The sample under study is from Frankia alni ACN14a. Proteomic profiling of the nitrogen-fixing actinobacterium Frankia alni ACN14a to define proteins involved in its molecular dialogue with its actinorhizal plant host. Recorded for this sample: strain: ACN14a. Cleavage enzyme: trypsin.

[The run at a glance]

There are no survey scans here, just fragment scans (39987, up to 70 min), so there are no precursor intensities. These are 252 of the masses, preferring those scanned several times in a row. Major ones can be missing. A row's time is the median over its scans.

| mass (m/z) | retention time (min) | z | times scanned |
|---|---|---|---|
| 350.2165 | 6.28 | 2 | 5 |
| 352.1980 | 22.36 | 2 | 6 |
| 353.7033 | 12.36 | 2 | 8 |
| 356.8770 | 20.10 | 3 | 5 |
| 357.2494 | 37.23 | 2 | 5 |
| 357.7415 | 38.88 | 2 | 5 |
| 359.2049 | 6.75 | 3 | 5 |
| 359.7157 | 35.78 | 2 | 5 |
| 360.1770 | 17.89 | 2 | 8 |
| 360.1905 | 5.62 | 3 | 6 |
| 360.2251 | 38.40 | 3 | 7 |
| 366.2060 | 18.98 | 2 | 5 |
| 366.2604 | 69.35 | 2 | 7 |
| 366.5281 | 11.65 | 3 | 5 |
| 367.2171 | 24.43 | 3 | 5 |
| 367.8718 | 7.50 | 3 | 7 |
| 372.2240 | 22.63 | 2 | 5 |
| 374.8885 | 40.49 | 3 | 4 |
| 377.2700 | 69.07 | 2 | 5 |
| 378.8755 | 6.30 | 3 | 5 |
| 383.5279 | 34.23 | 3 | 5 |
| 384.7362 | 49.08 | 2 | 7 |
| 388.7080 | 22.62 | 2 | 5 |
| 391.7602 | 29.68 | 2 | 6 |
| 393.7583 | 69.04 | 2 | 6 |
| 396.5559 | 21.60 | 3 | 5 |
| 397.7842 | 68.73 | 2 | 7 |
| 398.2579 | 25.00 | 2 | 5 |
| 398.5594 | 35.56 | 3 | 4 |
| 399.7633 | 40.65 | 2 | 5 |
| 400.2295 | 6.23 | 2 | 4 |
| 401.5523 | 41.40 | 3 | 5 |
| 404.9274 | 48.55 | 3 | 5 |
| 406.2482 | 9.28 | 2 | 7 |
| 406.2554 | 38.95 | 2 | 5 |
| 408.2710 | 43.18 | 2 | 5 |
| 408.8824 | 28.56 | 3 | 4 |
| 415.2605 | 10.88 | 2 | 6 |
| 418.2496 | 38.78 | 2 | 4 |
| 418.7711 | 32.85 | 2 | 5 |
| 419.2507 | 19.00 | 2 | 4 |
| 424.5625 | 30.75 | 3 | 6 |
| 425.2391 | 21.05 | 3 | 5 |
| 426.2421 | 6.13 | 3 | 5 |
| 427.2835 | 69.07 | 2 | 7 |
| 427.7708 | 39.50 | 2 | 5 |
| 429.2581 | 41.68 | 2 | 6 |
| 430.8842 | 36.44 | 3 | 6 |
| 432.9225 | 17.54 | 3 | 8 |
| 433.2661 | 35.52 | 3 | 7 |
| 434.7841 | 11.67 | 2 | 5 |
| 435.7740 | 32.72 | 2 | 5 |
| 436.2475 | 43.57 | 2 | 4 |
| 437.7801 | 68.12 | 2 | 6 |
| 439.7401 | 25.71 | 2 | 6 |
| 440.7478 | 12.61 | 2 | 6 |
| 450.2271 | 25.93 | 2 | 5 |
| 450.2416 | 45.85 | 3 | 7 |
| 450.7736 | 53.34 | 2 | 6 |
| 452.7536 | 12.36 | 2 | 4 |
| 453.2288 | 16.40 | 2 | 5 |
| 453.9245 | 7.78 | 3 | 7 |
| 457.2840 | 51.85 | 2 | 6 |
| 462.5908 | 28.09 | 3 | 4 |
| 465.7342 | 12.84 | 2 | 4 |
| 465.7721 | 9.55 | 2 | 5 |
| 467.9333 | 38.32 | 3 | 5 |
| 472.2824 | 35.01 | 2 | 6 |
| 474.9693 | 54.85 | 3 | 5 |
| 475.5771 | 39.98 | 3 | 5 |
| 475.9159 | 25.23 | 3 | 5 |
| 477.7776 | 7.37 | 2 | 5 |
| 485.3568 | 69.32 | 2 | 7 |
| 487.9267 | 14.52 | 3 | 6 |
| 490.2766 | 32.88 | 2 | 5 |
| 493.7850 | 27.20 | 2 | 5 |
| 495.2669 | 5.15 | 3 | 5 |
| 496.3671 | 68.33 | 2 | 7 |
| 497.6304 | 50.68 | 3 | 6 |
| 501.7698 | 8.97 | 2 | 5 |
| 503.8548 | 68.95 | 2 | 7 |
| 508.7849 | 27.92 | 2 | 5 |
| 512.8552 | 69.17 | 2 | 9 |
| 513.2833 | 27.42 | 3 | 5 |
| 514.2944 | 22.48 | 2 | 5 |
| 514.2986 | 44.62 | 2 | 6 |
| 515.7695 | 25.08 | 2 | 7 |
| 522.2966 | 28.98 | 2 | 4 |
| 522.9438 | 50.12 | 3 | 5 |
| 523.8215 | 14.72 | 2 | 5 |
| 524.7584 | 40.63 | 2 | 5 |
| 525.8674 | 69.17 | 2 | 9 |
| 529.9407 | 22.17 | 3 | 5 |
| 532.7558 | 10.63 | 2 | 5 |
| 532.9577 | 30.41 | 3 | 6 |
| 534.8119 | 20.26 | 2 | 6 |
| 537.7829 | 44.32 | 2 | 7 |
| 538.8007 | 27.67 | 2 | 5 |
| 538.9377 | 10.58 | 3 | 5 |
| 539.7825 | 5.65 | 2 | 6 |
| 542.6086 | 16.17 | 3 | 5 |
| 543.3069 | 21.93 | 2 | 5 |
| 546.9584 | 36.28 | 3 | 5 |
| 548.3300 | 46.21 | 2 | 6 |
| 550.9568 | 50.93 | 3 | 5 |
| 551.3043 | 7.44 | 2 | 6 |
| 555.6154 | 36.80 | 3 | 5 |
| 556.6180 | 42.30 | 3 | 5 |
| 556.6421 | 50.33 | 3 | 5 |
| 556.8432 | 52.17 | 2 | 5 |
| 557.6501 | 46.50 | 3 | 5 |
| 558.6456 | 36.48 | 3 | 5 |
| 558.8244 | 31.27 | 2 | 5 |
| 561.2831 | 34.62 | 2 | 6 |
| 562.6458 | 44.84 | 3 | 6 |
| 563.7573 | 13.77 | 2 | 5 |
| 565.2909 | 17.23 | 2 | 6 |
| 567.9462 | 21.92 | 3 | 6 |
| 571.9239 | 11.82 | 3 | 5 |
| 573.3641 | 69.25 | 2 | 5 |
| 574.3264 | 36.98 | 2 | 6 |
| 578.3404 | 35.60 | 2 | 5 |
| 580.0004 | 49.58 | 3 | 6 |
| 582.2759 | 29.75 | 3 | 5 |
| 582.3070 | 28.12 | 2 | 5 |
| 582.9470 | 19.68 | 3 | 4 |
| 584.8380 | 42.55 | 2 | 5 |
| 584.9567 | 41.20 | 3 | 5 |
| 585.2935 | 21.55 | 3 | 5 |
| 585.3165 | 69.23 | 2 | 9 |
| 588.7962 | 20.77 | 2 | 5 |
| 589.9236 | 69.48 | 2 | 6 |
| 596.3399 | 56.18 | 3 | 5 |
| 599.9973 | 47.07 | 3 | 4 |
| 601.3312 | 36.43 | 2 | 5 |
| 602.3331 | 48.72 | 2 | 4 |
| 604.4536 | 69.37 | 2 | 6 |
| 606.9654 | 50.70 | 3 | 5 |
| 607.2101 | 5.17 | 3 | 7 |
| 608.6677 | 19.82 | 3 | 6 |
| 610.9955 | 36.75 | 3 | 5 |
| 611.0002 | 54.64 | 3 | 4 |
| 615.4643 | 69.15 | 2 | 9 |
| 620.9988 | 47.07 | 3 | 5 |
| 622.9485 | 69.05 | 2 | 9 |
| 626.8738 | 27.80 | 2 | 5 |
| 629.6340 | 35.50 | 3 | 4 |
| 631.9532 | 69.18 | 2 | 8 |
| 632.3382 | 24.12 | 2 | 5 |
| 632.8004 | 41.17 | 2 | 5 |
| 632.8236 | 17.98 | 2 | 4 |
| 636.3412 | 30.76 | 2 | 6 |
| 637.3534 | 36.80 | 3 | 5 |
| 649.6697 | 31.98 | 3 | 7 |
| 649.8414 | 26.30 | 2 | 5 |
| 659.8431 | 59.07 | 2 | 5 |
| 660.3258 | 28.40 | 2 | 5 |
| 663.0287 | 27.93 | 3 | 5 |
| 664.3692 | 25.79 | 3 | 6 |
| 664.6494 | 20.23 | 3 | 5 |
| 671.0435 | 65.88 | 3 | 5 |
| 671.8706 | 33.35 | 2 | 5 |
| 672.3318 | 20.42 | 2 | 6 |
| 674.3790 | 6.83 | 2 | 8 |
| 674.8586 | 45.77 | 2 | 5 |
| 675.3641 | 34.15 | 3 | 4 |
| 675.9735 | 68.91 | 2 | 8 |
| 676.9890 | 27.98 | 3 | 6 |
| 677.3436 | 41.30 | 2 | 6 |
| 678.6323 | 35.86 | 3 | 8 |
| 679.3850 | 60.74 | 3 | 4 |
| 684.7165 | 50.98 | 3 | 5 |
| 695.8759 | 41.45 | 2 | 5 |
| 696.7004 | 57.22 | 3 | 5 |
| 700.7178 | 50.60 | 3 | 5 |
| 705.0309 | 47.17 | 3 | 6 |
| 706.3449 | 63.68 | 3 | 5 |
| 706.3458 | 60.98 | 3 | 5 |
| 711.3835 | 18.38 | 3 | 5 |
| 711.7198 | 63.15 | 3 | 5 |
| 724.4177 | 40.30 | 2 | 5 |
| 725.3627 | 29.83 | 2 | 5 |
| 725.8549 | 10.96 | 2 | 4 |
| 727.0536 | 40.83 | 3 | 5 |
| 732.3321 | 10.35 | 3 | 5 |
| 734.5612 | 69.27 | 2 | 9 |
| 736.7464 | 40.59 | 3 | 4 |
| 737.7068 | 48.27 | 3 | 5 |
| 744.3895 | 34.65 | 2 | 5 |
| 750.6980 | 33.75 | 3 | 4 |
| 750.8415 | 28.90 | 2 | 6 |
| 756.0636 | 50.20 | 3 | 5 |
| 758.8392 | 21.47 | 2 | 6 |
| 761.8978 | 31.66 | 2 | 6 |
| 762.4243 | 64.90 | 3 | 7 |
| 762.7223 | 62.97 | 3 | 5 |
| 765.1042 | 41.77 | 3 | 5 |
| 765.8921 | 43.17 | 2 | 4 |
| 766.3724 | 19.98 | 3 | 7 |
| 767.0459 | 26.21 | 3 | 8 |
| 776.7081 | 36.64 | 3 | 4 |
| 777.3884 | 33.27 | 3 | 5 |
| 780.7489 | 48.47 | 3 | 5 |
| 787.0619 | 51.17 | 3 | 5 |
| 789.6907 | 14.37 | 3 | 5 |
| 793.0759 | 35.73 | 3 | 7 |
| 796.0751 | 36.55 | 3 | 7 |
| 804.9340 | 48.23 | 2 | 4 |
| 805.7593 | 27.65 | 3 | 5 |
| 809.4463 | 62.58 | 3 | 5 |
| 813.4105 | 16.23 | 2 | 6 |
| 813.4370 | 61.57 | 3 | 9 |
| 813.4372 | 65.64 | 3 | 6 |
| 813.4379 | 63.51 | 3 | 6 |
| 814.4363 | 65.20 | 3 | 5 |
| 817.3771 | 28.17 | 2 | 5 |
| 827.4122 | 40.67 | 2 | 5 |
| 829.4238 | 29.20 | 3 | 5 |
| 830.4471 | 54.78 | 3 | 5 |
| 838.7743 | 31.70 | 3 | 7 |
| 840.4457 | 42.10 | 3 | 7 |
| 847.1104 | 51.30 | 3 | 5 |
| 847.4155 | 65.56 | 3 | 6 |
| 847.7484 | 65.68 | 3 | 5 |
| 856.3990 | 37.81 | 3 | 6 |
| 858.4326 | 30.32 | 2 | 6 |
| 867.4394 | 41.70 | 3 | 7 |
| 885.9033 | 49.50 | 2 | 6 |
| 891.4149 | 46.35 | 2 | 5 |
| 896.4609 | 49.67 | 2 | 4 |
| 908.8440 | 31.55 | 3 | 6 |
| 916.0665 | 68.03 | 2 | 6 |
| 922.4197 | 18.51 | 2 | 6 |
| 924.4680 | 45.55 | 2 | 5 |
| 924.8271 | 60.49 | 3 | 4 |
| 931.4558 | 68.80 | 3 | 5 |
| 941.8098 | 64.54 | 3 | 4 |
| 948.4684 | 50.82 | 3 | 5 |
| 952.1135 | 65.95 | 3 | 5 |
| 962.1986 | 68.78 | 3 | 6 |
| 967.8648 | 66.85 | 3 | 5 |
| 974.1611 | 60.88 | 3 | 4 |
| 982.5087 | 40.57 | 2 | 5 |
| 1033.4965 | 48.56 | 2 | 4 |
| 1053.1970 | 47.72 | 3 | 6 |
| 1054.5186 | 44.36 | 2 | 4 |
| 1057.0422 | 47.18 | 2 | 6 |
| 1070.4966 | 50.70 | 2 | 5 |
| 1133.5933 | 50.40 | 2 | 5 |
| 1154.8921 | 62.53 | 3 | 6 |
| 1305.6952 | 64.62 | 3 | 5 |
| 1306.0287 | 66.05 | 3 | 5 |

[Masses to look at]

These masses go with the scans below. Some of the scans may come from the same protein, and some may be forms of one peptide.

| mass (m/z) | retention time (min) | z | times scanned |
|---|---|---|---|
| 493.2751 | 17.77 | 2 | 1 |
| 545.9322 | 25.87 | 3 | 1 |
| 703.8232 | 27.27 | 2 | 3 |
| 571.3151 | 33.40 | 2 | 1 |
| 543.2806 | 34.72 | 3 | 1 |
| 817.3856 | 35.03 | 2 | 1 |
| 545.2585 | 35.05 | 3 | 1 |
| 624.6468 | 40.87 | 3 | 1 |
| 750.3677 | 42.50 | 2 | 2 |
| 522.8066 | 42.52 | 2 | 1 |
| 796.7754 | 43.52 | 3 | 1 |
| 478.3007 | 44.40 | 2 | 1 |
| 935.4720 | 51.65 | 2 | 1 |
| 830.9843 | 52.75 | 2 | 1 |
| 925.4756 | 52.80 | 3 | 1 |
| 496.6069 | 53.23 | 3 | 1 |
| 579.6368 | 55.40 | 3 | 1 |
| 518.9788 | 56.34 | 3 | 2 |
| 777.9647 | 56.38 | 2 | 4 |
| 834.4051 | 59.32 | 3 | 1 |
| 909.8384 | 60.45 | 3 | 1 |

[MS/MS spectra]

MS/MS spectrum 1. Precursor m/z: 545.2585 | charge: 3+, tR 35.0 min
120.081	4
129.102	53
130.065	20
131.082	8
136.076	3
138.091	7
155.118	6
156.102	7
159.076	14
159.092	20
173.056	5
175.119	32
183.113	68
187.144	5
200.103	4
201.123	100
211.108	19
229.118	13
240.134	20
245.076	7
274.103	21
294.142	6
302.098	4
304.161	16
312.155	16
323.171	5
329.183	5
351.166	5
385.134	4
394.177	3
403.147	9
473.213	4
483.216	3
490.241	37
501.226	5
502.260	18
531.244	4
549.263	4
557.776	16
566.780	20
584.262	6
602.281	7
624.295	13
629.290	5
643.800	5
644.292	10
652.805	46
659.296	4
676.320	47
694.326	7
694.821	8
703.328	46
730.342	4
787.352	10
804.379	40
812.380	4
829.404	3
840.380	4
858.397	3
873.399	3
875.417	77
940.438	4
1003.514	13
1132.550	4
First choice: EVTGDEKAQWWER
Probability correct: 99%
Alternative assignments: none
Protein: Nitroreductase (FRAAL1613, Q0RQA8)
Ion assignments:
175.119  y1+
304.161  y2+
490.241  y3+
676.320  y4+
804.379  y5+
875.417  y6+
1003.514  y7+
502.260  y7++
1132.550  y8+
566.780  y8++
624.295  y9++
652.805  y10++
703.328  y11++
229.118  b2+
473.213  y3-NH3+
659.296  y4-NH3+
787.352  y5-NH3+
394.177  y5-NH3++
858.397  y6-NH3+
557.776  y8-H2O++
643.800  y10-H2O++
644.292  y10-NH3++
694.326  y11-H2O++
694.821  y11-NH3++
211.108  b2-H2O+
312.155  b3-H2O+
812.380  b8-H2O+
940.438  b9-H2O+
201.123  a2+
131.082  internal TG-CO
159.076  internal TG
173.056  internal GD
200.103  internal AQ
245.076  internal DE
274.103  internal TGD
302.098  internal GDE
329.183  internal EKA
403.147  internal TGDE
501.226  internal QWW
159.092  imm W

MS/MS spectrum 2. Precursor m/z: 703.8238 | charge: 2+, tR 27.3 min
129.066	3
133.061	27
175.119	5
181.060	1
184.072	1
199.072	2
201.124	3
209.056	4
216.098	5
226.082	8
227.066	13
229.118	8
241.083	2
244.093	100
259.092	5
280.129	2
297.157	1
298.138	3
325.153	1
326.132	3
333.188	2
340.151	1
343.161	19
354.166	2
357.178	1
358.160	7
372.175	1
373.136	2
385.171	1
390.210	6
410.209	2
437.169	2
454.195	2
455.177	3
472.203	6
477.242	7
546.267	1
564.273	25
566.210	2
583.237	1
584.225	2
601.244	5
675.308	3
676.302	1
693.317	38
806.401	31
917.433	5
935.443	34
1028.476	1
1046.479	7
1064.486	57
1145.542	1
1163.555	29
First choice: DQVEEIESSGGTR
Probability correct: 99%
Alternative assignments: none
Protein: Nitroreductase (FRAAL1613, Q0RQA8)
Ion assignments:
175.119  y1+
333.188  y3+
390.210  y4+
477.242  y5+
564.273  y6+
693.317  y7+
806.401  y8+
935.443  y9+
1064.486  y10+
1163.555  y11+
244.093  b2+
343.161  b3+
472.203  b4+
601.244  b5+
546.267  y6-H2O+
675.308  y7-H2O+
917.433  y9-H2O+
1046.479  y10-H2O+
1145.542  y11-H2O+
226.082  b2-H2O+
227.066  b2-NH3+
325.153  b3-H2O+
326.132  b3-NH3+
454.195  b4-H2O+
455.177  b4-NH3+
583.237  b5-H2O+
584.225  b5-NH3+
216.098  a2+
201.124  internal VE-CO
229.118  internal VE
241.083  internal EE-H2O
259.092  internal EE
340.151  internal VEE-H2O
354.166  internal EEI-H2O
357.178  internal QVE
358.160  internal VEE
372.175  internal EEI

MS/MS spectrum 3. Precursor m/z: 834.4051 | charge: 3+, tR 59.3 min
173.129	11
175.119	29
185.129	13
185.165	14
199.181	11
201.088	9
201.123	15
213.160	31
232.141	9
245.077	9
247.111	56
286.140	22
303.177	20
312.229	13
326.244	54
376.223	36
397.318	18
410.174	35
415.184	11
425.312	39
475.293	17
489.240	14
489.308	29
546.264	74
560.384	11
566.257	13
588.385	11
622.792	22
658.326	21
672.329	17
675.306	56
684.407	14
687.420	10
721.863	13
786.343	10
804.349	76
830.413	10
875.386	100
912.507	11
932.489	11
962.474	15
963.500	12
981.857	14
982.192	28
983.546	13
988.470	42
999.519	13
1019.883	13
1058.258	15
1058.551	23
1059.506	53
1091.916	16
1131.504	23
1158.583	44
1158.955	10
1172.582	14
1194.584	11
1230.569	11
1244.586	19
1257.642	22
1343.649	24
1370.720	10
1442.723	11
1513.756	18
First choice: LGDEYTSVEHLVVALAEEGGEAGR
Probability correct: 90%
Alternative assignments: none
Protein: Chaperone protein ClpB (clpB, Q0RBC0)
Ion assignments:
175.119  y1+
232.141  y2+
303.177  y3+
489.240  y5+
546.264  y6+
675.306  y7+
804.349  y8+
875.386  y9+
988.470  y10+
1059.506  y11+
1158.583  y12+
1257.642  y13+
1370.720  y14+
1194.584  y23++
286.140  b3+
415.184  b4+
1131.504  b10+
566.257  b10++
1244.586  b11+
622.792  b11++
1343.649  b12+
672.329  b12++
1442.723  b13+
721.863  b13++
1513.756  b14+
786.343  y8-H2O+
185.129  internal AL
185.165  internal LV-CO
201.088  internal AE
213.160  internal LV
245.077  internal DE
312.229  internal LVV

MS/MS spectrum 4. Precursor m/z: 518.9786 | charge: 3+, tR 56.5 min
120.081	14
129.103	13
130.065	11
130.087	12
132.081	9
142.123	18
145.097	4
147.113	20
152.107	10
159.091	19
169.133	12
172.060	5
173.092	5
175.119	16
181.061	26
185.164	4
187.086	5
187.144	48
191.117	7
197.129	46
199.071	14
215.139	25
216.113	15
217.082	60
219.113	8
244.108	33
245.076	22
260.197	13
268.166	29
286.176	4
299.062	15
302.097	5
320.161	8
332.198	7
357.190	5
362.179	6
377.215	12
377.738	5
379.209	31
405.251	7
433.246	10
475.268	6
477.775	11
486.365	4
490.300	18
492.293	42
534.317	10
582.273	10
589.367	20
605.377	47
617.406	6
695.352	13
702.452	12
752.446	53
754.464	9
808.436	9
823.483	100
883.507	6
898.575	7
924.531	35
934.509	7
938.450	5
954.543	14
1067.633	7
First choice: GTSLQGLPVIVLTTR
Probability correct: 90%
Alternative assignments: none
Protein: Nitroreductase (FRAAL1613, Q0RQA8)
Ion assignments:
175.119  y1+
377.215  y3+
490.300  y4+
589.367  y5+
702.452  y6+
898.575  y8+
Likely also present: DEGWLAEHMLILK, 3+, precursor 518.94. Ions: y1+ 147.113, b2+ 245.076, y2+ 260.197, b3+ 302.097, y4+ 486.365, y5+ 617.406, y6+ 754.464, y7+ 883.507, y8+ 954.543, y9+ 1067.633

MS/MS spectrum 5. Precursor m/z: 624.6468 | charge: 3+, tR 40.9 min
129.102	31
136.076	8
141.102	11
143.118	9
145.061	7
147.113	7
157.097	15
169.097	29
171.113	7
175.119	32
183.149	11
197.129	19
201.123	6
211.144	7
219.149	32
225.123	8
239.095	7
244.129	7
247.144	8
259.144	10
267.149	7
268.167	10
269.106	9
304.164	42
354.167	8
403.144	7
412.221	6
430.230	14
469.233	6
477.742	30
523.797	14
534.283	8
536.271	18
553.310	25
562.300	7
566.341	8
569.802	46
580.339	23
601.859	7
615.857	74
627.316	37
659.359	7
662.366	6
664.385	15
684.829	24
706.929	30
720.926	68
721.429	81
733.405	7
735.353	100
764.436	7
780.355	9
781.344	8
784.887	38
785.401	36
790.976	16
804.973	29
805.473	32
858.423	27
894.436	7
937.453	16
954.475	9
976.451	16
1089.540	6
First choice: GVFVTDDALPGAGPERDR
Probability correct: 99%
Alternative assignments: none
Protein: Methylitaconate delta2-delta3-isomerase (FRAAL5281, Q0RF37)
Ion assignments:
175.119  y1+
954.475  y9+
477.742  y9++
534.283  y10++
569.802  y11++
627.316  y12++
684.829  y13++
735.353  y14++
784.887  y15++
858.423  y16++
157.097  b2+
304.164  b3+
937.453  y9-NH3+
469.233  y9-NH3++
129.102  a2+
268.167  internal LPG
403.144  internal TDDA

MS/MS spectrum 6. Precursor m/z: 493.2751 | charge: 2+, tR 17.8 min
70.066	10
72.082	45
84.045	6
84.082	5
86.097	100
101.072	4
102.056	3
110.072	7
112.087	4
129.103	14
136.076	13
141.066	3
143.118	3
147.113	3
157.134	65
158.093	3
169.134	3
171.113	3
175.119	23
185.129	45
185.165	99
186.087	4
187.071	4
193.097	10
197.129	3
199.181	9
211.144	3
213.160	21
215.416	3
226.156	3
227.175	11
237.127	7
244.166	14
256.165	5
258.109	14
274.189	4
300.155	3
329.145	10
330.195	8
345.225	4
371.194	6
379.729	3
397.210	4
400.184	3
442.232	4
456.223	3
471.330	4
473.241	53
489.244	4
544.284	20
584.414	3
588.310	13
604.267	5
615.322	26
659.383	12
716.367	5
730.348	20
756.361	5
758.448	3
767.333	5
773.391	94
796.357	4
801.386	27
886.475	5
First choice: VIGQDQAVR
Probability correct: 99%
Alternative assignments: none
Protein: Chaperone protein ClpB (clpB, Q0RBC0)
Ion assignments:
175.119  y1+
274.189  y2+
345.225  y3+
588.310  y5+
716.367  y6+
773.391  y7+
886.475  y8+
213.160  b2+
158.093  y1-NH3+
756.361  y7-NH3+
185.165  a2+
143.118  internal IG-CO
171.113  internal IG
186.087  internal GQ
72.082  imm V
84.045  imm Q-NH3
86.097  imm L/I
101.072  imm Q
112.087  imm R-NH3
Likely also present: ALADAAPGSGR, 2+, precursor 493.26. Ions: b2+ 185.129, b3+ 256.165, b4+ 371.194, b5+ 442.232, y6+ 544.284, y7+ 615.322, y8+ 730.348, y9+ 801.386

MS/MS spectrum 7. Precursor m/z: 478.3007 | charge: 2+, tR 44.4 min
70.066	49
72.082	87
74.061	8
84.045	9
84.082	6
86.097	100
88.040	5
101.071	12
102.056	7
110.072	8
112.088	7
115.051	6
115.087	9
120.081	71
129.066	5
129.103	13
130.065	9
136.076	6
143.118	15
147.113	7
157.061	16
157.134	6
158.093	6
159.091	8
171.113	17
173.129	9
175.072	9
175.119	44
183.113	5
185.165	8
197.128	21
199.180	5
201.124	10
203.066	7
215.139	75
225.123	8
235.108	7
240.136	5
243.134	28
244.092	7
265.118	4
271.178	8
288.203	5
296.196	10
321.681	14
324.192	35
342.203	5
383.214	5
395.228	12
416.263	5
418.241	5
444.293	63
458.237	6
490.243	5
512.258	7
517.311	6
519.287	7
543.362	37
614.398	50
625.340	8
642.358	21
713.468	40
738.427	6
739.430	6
First choice: EIVAVGVLR
Probability correct: 99%
Alternative assignments: none
Protein: Methylitaconate delta2-delta3-isomerase (FRAAL5281, Q0RF37)
Ion assignments:
175.119  y1+
288.203  y2+
444.293  y4+
543.362  y5+
614.398  y6+
713.468  y7+
243.134  b2+
342.203  b3+
158.093  y1-NH3+
271.178  y2-NH3+
225.123  b2-H2O+
324.192  b3-H2O+
395.228  b4-H2O+
102.056  a1+
215.139  a2+
143.118  internal VA-CO
171.113  internal VA
72.082  imm V
84.045  imm E-H2O
86.097  imm L/I
112.088  imm R-NH3
Likely also present: SDFDQVLLEHAR, 3+, precursor 477.24. Ions: b2+ 203.066, y3+ 383.214, y4+ 512.258, y5+ 625.340, y6+ 738.427

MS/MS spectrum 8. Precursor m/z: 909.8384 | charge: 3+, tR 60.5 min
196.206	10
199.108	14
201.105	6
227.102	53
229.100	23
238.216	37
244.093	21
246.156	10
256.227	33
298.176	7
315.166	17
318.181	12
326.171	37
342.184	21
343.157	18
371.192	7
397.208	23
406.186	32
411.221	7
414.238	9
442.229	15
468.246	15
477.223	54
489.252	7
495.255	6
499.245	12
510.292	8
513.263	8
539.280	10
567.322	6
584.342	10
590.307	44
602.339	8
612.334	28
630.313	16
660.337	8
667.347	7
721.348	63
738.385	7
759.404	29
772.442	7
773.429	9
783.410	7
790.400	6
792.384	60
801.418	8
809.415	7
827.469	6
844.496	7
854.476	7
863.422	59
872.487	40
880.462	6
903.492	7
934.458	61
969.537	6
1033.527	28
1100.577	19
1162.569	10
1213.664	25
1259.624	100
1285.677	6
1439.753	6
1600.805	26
First choice: no confident match

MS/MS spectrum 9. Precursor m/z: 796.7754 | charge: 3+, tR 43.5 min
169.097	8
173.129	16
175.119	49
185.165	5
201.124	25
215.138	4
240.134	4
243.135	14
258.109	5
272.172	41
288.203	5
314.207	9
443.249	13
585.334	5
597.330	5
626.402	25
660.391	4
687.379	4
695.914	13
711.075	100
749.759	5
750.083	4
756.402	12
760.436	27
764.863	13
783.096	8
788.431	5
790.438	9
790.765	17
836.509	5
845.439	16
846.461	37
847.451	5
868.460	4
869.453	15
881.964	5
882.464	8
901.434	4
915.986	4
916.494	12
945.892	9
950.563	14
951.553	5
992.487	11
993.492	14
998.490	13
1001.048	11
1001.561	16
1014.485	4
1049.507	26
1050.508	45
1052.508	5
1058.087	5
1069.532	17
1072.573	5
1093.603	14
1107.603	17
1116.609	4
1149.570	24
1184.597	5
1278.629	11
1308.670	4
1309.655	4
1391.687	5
First choice: AADLGLRGDEAPAALNARPGLLAR
Probability correct: 90%
Alternative assignments: none
Protein: Methylitaconate delta2-delta3-isomerase (FRAAL5281, Q0RF37)
Ion assignments:
175.119  y1+
626.402  y6+
660.391  y13++
695.914  y14++
760.436  y15++
846.461  y17++
711.075  y21+++
258.109  b3+
869.453  b9+
998.490  b10+
1069.532  b11+
1308.670  b14+
881.964  b18++
1107.603  b23++
836.509  y8-NH3+
950.563  y9-NH3+
915.986  y18-NH3++
1001.048  y20-NH3++
1052.508  b11-NH3+
1149.570  b12-NH3+
790.765  parent-H2O+++
240.134  internal APA
882.464  b18++ isotope

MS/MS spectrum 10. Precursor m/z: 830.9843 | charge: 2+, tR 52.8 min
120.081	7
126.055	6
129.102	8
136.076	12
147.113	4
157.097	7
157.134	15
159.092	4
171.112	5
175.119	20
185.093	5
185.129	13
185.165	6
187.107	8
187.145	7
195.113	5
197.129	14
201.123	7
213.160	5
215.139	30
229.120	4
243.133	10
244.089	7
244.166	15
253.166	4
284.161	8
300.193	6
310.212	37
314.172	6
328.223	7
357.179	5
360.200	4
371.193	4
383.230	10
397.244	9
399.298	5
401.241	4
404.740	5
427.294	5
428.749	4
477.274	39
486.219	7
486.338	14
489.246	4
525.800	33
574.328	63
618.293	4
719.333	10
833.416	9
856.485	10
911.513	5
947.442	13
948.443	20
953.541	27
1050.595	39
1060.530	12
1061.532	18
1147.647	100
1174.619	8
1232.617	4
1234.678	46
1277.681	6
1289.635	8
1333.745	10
First choice: LTIVSPPPPSADLVVR
Probability correct: 99%
Alternative assignments: none
Protein: Methylitaconate delta2-delta3-isomerase (FRAAL5281, Q0RF37)
Ion assignments:
175.119  y1+
486.338  y4+
856.485  y8+
428.749  y8++
953.541  y9+
477.274  y9++
1050.595  y10+
525.800  y10++
1147.647  y11+
574.328  y11++
1234.678  y12+
1333.745  y13+
215.139  b2+
328.223  b3+
427.294  b4+
197.129  b2-H2O+
310.212  b3-H2O+
187.145  a2+
399.298  a4+
157.097  internal SP-CO
185.093  internal SP
185.165  internal IV-CO
187.107  internal VS
195.113  internal PP
201.123  internal DL-CO
213.160  internal IV
229.120  internal DL
284.161  internal VSP
300.193  internal IVS
397.244  internal IVSP
401.241  internal TIVS

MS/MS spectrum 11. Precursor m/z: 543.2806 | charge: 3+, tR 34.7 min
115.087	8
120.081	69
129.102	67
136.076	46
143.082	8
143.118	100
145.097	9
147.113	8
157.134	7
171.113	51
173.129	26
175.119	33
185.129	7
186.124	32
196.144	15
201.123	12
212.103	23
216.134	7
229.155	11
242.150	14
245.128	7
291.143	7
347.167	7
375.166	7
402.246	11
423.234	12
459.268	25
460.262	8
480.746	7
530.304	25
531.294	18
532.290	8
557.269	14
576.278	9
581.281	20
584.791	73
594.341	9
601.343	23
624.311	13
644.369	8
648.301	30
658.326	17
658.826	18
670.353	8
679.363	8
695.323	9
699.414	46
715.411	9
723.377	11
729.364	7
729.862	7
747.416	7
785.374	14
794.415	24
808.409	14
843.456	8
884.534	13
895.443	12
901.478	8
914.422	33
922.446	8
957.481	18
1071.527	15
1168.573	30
First choice: AVAAFPNYAEYQRK
Probability correct: 99%
Alternative assignments: none
Protein: Nitroreductase (FRAAL1613, Q0RQA8)
Ion assignments:
147.113  y1+
594.341  y4+
723.377  y5+
794.415  y6+
957.481  y7+
1071.527  y8+
1168.573  y9+
584.791  y9++
658.326  y10++
729.364  y12++
171.113  b2+
242.150  b3+
460.262  b5+
129.102  y1-H2O+
576.278  y9-NH3++
143.118  a2+
115.087  internal AA-CO
143.082  internal AA
212.103  internal PN
245.128  internal FP
375.166  internal PNY
120.081  imm F
136.076  imm Y
658.826  y10++ isotope
729.862  y12++ isotope

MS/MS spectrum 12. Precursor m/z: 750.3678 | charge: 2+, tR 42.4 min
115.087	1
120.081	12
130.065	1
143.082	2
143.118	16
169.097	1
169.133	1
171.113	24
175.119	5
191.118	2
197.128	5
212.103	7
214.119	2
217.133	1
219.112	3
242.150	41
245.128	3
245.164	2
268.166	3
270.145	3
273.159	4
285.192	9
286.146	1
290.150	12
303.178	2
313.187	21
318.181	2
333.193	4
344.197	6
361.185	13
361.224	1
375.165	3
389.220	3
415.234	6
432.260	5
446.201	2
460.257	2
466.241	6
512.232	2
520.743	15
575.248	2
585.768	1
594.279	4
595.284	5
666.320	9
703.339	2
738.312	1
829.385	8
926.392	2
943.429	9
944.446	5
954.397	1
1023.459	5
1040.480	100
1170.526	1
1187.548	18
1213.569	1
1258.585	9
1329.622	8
Relative to scan 11, the neutral mass is about 128.10 Da lighter. The peaks in common include that scan's b2+, b3+ and b5+. Moved by the same mass: scan 11's y4+ to 466.241 (y3+ here), y5+ to 595.284 (y4+ here), y6+ to 666.320 (y5+ here), y7+ to 829.385 (y6+ here), y8+ to 943.429 (y7+ here).
First choice: AVAAFPNYAEYQR
Probability correct: 99%
Alternative assignments: none
Protein: Nitroreductase (FRAAL1613, Q0RQA8)
Ion assignments:
175.119  y1+
303.178  y2+
466.241  y3+
595.284  y4+
666.320  y5+
829.385  y6+
943.429  y7+
1040.480  y8+
520.743  y8++
1187.548  y9+
594.279  y9++
1258.585  y10+
1329.622  y11+
171.113  b2+
242.150  b3+
313.187  b4+
460.257  b5+
926.392  y7-NH3+
1023.459  y8-NH3+
512.232  y8-NH3++
1170.526  y9-NH3+
585.768  y9-NH3++
143.118  a2+
285.192  a4+
432.260  a5+
115.087  internal AA-CO
143.082  internal AA
191.118  internal AF-CO
212.103  internal PN
217.133  internal FP-CO
219.112  internal AF
245.128  internal FP
290.150  internal AAF
375.165  internal PNY
389.220  internal VAAF
446.201  internal PNYA
575.248  internal PNYAE
738.312  internal PNYAEY
120.081  imm F

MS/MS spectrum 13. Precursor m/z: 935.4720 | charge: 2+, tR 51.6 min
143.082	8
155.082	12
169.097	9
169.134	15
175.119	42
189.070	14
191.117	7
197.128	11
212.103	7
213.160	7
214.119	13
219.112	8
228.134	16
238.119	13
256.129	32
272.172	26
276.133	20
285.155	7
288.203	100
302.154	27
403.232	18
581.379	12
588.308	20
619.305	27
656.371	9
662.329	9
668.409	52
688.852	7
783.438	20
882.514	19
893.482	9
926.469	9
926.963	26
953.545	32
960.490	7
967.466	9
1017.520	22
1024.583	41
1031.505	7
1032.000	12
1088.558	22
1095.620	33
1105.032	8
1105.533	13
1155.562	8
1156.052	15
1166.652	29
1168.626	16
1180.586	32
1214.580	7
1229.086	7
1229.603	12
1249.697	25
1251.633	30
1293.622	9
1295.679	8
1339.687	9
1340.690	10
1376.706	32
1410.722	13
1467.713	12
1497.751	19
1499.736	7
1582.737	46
First choice: MGLASDEAAAAVDSPVLPR
Probability correct: 99%
Alternative assignments: none
Protein: Methylitaconate delta2-delta3-isomerase (FRAAL5281, Q0RF37)
Ion assignments:
175.119  y1+
272.172  y2+
581.379  y5+
668.409  y6+
783.438  y7+
882.514  y8+
953.545  y9+
1024.583  y10+
1095.620  y11+
1166.652  y12+
1410.722  y14+
1497.751  y15+
189.070  b2+
302.154  b3+
926.469  parent-H2O++
926.963  parent-NH3++
214.119  internal AAA
285.155  internal AAAA

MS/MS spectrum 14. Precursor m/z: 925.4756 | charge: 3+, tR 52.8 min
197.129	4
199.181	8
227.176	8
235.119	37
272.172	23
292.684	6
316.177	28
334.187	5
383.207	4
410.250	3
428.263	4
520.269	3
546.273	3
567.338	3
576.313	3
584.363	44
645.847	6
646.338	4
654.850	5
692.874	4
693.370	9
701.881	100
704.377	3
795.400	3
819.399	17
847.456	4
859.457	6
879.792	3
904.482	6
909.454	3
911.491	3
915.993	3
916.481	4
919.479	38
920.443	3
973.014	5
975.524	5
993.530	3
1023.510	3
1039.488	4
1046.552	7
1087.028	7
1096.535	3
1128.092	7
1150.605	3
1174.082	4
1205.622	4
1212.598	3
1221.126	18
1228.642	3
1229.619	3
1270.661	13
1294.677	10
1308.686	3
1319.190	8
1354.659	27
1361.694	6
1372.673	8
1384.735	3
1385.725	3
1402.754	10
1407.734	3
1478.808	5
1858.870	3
First choice: HPVWYFNILSDPHVELQDGPVRR
Probability correct: 90%
Alternative assignments: none
Protein: Nitroreductase (FRAAL1613, Q0RQA8)
Ion assignments:
584.363  y5+
292.684  y5++
1402.754  y12+
701.881  y12++
859.457  y15++
915.993  y16++
973.014  y17++
1046.552  y18++
1128.092  y19++
1221.126  y20++
1270.661  y21++
1319.190  y22++
879.792  y22+++
235.119  b2+
334.187  b3+
520.269  b4+
1372.673  b11+
567.338  y5-NH3+
576.313  y10-NH3++
1384.735  y12-H2O+
1385.725  y12-NH3+
692.874  y12-H2O++
693.370  y12-NH3++
1212.598  y20-NH3++
316.177  b3-H2O+
1354.659  b11-H2O+
1087.028  b18-H2O++
919.479  parent-H2O+++
197.129  internal PV
199.181  internal IL-CO
227.176  internal IL
383.207  internal PVW
410.250  internal GPVR
546.273  internal PVWY
704.377  internal PHVELQ

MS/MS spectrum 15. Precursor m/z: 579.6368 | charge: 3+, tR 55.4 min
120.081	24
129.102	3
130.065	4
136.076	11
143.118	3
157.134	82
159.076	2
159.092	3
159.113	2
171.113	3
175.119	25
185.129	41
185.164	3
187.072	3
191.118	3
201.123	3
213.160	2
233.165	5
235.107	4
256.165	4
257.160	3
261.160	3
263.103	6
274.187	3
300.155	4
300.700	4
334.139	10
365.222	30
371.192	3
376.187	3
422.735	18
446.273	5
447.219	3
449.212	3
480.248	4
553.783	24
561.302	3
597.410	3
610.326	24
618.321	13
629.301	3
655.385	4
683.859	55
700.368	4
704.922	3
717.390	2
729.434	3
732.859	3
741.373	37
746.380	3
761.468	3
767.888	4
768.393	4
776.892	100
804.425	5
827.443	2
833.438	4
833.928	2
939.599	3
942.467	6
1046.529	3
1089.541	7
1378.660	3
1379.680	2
First choice: ALADFLFDDERAVVR
Probability correct: 99%
Alternative assignments: none
Protein: Chaperone protein ClpB (clpB, Q0RBC0)
Ion assignments:
175.119  y1+
274.187  y2+
300.700  y5++
729.434  y6+
365.222  y6++
422.735  y7++
480.248  y8++
553.783  y9++
610.326  y10++
683.859  y11++
741.373  y12++
776.892  y13++
833.438  y14++
185.129  b2+
256.165  b3+
371.192  b4+
257.160  y2-NH3+
827.443  y7-NH3+
942.467  y8-NH3+
1089.541  y9-NH3+
732.859  y12-NH3++
767.888  y13-H2O++
157.134  a2+
143.118  internal AV-CO
159.076  internal AD-CO
171.113  internal AV
187.072  internal AD
233.165  internal FL-CO
235.107  internal DF-CO
261.160  internal FL
263.103  internal DF
300.155  internal LAD
334.139  internal ADF
376.187  internal DFL
120.081  imm F
768.393  y13-H2O++ isotope

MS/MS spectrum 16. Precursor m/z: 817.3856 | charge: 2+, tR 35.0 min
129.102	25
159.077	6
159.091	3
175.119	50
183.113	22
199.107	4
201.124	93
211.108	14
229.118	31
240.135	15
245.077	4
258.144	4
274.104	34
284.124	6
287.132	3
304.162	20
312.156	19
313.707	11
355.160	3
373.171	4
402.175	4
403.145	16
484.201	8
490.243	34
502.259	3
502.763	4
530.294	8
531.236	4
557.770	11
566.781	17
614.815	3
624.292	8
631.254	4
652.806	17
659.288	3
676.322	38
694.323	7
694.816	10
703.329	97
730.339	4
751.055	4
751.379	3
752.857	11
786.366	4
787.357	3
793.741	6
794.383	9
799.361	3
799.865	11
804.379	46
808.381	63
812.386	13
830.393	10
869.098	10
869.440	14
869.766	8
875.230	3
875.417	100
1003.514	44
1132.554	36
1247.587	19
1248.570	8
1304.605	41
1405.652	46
Same neutral mass as scan 1, at another charge and at about the same time. The peaks in common include that scan's y6+, y7+, y7++, y8+, y8++, y9++, y10++ and y11++.
First choice: EVTGDEKAQWWER
Probability correct: 99%
Alternative assignments: none
Protein: Nitroreductase (FRAAL1613, Q0RQA8)
Ion assignments:
175.119  y1+
304.162  y2+
490.243  y3+
676.322  y4+
804.379  y5+
875.417  y6+
1003.514  y7+
502.259  y7++
1132.554  y8+
566.781  y8++
1247.587  y9+
624.292  y9++
1304.605  y10+
652.806  y10++
1405.652  y11+
703.329  y11++
752.857  y12++
229.118  b2+
631.254  b6+
830.393  b8+
287.132  y2-NH3+
659.288  y4-NH3+
786.366  y5-H2O+
787.357  y5-NH3+
557.770  y8-H2O++
694.323  y11-H2O++
694.816  y11-NH3++
211.108  b2-H2O+
312.156  b3-H2O+
484.201  b5-H2O+
812.386  b8-H2O+
201.124  a2+
808.381  parent-H2O++
159.077  internal TG
240.135  internal EK-H2O
245.077  internal DE
258.144  internal EK
274.104  internal TGD
355.160  internal DEK-H2O
373.171  internal DEK
403.145  internal TGDE
159.091  imm W
502.763  y7++ isotope

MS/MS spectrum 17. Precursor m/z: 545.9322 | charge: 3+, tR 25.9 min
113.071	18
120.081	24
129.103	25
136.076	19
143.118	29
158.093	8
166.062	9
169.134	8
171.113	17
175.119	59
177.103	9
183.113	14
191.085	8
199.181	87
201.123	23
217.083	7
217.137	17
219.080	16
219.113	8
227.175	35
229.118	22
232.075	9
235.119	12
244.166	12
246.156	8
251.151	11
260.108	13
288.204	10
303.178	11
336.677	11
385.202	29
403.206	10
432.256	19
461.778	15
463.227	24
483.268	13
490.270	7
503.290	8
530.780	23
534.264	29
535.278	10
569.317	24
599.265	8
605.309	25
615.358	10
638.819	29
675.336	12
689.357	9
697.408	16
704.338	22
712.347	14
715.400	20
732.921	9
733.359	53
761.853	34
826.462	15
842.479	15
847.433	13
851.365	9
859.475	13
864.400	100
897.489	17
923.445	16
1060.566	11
First choice: IDMSEYAEKHSVAR
Probability correct: 99%
Alternative assignments: none
Protein: Chaperone protein ClpB (clpB, Q0RBC0)
Ion assignments:
175.119  y1+
246.156  y2+
432.256  y4+
569.317  y5+
697.408  y6+
826.462  y7+
897.489  y8+
1060.566  y9+
530.780  y9++
638.819  y11++
704.338  y12++
761.853  y13++
229.118  b2+
158.093  y1-NH3+
201.123  a2+
136.076  imm Y

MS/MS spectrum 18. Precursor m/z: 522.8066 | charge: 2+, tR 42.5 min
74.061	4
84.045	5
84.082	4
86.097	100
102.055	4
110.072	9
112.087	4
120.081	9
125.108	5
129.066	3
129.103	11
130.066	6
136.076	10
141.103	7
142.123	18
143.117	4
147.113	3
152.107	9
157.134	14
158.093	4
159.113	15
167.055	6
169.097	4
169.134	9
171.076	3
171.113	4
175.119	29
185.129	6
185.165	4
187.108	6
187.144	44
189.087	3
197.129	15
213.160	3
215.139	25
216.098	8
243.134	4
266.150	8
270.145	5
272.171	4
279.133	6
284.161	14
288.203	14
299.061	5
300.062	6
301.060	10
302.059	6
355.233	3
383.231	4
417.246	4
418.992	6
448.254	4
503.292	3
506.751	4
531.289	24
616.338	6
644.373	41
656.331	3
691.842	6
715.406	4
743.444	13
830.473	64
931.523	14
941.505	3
First choice: LTSVLNEIR
Probability correct: 99%
Alternative assignments: none
Protein: Chaperone protein ClpB (clpB, Q0RBC0)
Ion assignments:
175.119  y1+
288.203  y2+
417.246  y3+
531.289  y4+
266.150  y4++
644.373  y5+
743.444  y6+
830.473  y7+
931.523  y8+
215.139  b2+
158.093  y1-NH3+
197.129  b2-H2O+
284.161  b3-H2O+
383.231  b4-H2O+
187.144  a2+
159.113  internal SV-CO
169.097  internal SV-H2O
171.076  internal TS-H2O
185.165  internal VL-CO
187.108  internal SV
189.087  internal TS
213.160  internal VL
243.134  internal EI
74.061  imm T
84.045  imm E-H2O
86.097  imm L/I
102.055  imm E
112.087  imm R-NH3

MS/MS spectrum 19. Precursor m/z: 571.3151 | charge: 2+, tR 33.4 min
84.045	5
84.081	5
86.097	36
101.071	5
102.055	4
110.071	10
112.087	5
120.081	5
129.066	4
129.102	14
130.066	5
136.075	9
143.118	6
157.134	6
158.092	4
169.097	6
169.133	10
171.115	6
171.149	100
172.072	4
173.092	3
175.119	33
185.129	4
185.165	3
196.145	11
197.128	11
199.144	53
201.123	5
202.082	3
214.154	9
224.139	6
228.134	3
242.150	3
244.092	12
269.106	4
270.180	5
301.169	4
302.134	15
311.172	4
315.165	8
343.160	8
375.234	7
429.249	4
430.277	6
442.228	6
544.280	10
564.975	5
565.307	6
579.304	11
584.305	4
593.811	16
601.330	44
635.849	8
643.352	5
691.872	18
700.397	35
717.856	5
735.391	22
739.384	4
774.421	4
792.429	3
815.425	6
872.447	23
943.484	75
First choice: VVAGDVPESLR
Probability correct: 99%
Alternative assignments: none
Protein: Chaperone protein ClpB (clpB, Q0RBC0)
Ion assignments:
175.119  y1+
375.234  y3+
601.330  y5+
301.169  y5++
700.397  y6+
815.425  y7+
872.447  y8+
943.484  y9+
199.144  b2+
270.180  b3+
442.228  b5+
158.092  y1-NH3+
584.305  y5-NH3+
171.149  a2+
101.071  internal AG-CO
129.066  internal AG
143.118  internal VA-CO
169.133  internal VP-CO
171.115  internal VA
197.128  internal VP
201.123  internal SL
228.134  internal VAG
244.092  internal AGD
343.160  internal VAGD
84.045  imm E-H2O
86.097  imm L/I
102.055  imm E
112.087  imm R-NH3

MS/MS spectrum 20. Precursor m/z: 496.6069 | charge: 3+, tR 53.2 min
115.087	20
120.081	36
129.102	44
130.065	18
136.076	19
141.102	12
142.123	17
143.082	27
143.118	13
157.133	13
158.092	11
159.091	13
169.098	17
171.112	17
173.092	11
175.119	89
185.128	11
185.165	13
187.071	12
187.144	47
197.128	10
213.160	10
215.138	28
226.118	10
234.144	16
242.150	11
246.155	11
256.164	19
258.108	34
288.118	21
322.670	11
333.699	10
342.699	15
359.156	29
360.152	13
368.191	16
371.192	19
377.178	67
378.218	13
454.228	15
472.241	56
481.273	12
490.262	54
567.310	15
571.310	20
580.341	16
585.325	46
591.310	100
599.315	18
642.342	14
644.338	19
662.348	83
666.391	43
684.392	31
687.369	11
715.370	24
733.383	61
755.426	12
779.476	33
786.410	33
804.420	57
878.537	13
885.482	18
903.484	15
First choice: ITDAALVAAATLSDR
Probability correct: 99%
Alternative assignments: none
Protein: Chaperone protein ClpB (clpB, Q0RBC0)
Ion assignments:
175.119  y1+
377.178  y3+
490.262  y4+
591.310  y5+
662.348  y6+
733.383  y7+
804.420  y8+
903.484  y9+
215.138  b2+
472.241  b5+
585.325  b6+
684.392  b7+
755.426  b8+
158.092  y1-NH3+
360.152  y3-NH3+
644.338  y6-H2O+
322.670  y6-H2O++
715.370  y7-H2O+
786.410  y8-H2O+
885.482  y9-H2O+
571.310  y12-NH3++
197.128  b2-H2O+
454.228  b5-H2O+
567.310  b6-H2O+
187.144  a2+
115.087  internal AA-CO
143.082  internal AA
143.118  internal VA-CO
157.133  internal AL-CO
171.112  internal VA
173.092  internal AT
185.128  internal AL
185.165  internal LV-CO
187.071  internal DA
213.160  internal LV
242.150  internal VAA
256.164  internal AAL
258.108  internal DAA
288.118  internal TDA
359.156  internal TDAA
371.192  internal DAAL

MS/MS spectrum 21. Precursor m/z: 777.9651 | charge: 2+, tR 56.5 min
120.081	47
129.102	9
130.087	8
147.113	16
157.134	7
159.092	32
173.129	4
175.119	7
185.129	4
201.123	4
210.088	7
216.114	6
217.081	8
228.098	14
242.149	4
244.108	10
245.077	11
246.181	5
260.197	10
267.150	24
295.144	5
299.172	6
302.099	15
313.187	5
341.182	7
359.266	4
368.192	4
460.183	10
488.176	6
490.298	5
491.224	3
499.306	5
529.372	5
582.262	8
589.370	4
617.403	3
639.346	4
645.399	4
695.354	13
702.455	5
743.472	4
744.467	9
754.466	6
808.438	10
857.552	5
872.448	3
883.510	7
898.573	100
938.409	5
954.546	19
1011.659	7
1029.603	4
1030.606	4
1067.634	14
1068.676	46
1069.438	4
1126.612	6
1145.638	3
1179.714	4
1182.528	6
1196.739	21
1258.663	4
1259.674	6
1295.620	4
The same neutral mass as scan 4, in a different charge state and at about the same time. Recurring here: scan 4's y1+, y4+, y5+, y6+ and y8+.
First choice: GTSLQGLPVIVLTTR
Probability correct: 99%
Alternative assignments: none
Protein: Nitroreductase (FRAAL1613, Q0RQA8)
Ion assignments:
175.119  y1+
490.298  y4+
589.370  y5+
702.455  y6+
898.573  y8+
1011.659  y9+
1068.676  y10+
1196.739  y11+
1179.714  y11-NH3+
228.098  b3-H2O+
341.182  b4-H2O+
639.346  b7-H2O+
299.172  internal LQG

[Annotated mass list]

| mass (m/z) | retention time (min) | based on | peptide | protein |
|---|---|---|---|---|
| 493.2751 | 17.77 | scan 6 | VIGQDQAVR | clpB |
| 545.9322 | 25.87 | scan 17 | IDMSEYAEKHSVAR | clpB |
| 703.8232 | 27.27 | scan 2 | DQVEEIESSGGTR | Nitroreductase (Q0RQA8) |
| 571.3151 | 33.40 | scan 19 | VVAGDVPESLR | clpB |
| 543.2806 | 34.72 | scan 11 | AVAAFPNYAEYQRK | Nitroreductase (Q0RQA8) |
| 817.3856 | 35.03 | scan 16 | EVTGDEKAQWWER | Nitroreductase (Q0RQA8) |
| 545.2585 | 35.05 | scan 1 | EVTGDEKAQWWER | Nitroreductase (Q0RQA8) |
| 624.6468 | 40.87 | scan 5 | GVFVTDDALPGAGPERDR | Methylitaconate delta2-delta3-isomerase (Q0RF37) |
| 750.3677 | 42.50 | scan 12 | AVAAFPNYAEYQR | Nitroreductase (Q0RQA8) |
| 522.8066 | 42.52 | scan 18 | LTSVLNEIR | clpB |
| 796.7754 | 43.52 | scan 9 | AADLGLRGDEAPAALNARPGLLAR | Methylitaconate delta2-delta3-isomerase (Q0RF37) |
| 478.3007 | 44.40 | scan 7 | EIVAVGVLR | Methylitaconate delta2-delta3-isomerase (Q0RF37) |
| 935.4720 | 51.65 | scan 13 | MGLASDEAAAAVDSPVLPR | Methylitaconate delta2-delta3-isomerase (Q0RF37) |
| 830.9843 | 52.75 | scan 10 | LTIVSPPPPSADLVVR | Methylitaconate delta2-delta3-isomerase (Q0RF37) |
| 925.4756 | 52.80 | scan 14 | HPVWYFNILSDPHVELQDGPVRR | Nitroreductase (Q0RQA8) |
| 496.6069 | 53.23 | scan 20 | ITDAALVAAATLSDR | clpB |
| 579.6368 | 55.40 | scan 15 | ALADFLFDDERAVVR | clpB |
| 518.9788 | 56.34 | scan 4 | GTSLQGLPVIVLTTR | Nitroreductase (Q0RQA8) |
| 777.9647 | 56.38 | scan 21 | GTSLQGLPVIVLTTR | Nitroreductase (Q0RQA8) |
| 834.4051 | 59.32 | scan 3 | LGDEYTSVEHLVVALAEEGGEAGR | clpB |
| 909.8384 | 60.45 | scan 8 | unlabelled | - |

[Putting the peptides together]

- Scans 1, 2, 4, 11, 12, 14, 16 and 21: 6 peptides of Nitroreductase (FRAAL1613, Q0RQA8). These scans cover residues 17-44, 77-99 and 105-131 of its 146 residues.
- Scans 3, 6, 15, 17, 18, 19 and 20: 7 peptides of Chaperone protein ClpB (clpB, Q0RBC0). These scans cover residues 102-125, 225-235, 261-269, 367-381, 576-584 and 623-651 of its 872 residues.
- Scans 5, 7, 9, 10 and 13: 5 peptides of Methylitaconate delta2-delta3-isomerase (FRAAL5281, Q0RF37). These scans cover residues 47-64, 274-297, 309-343 and 444-452 of its 466 residues.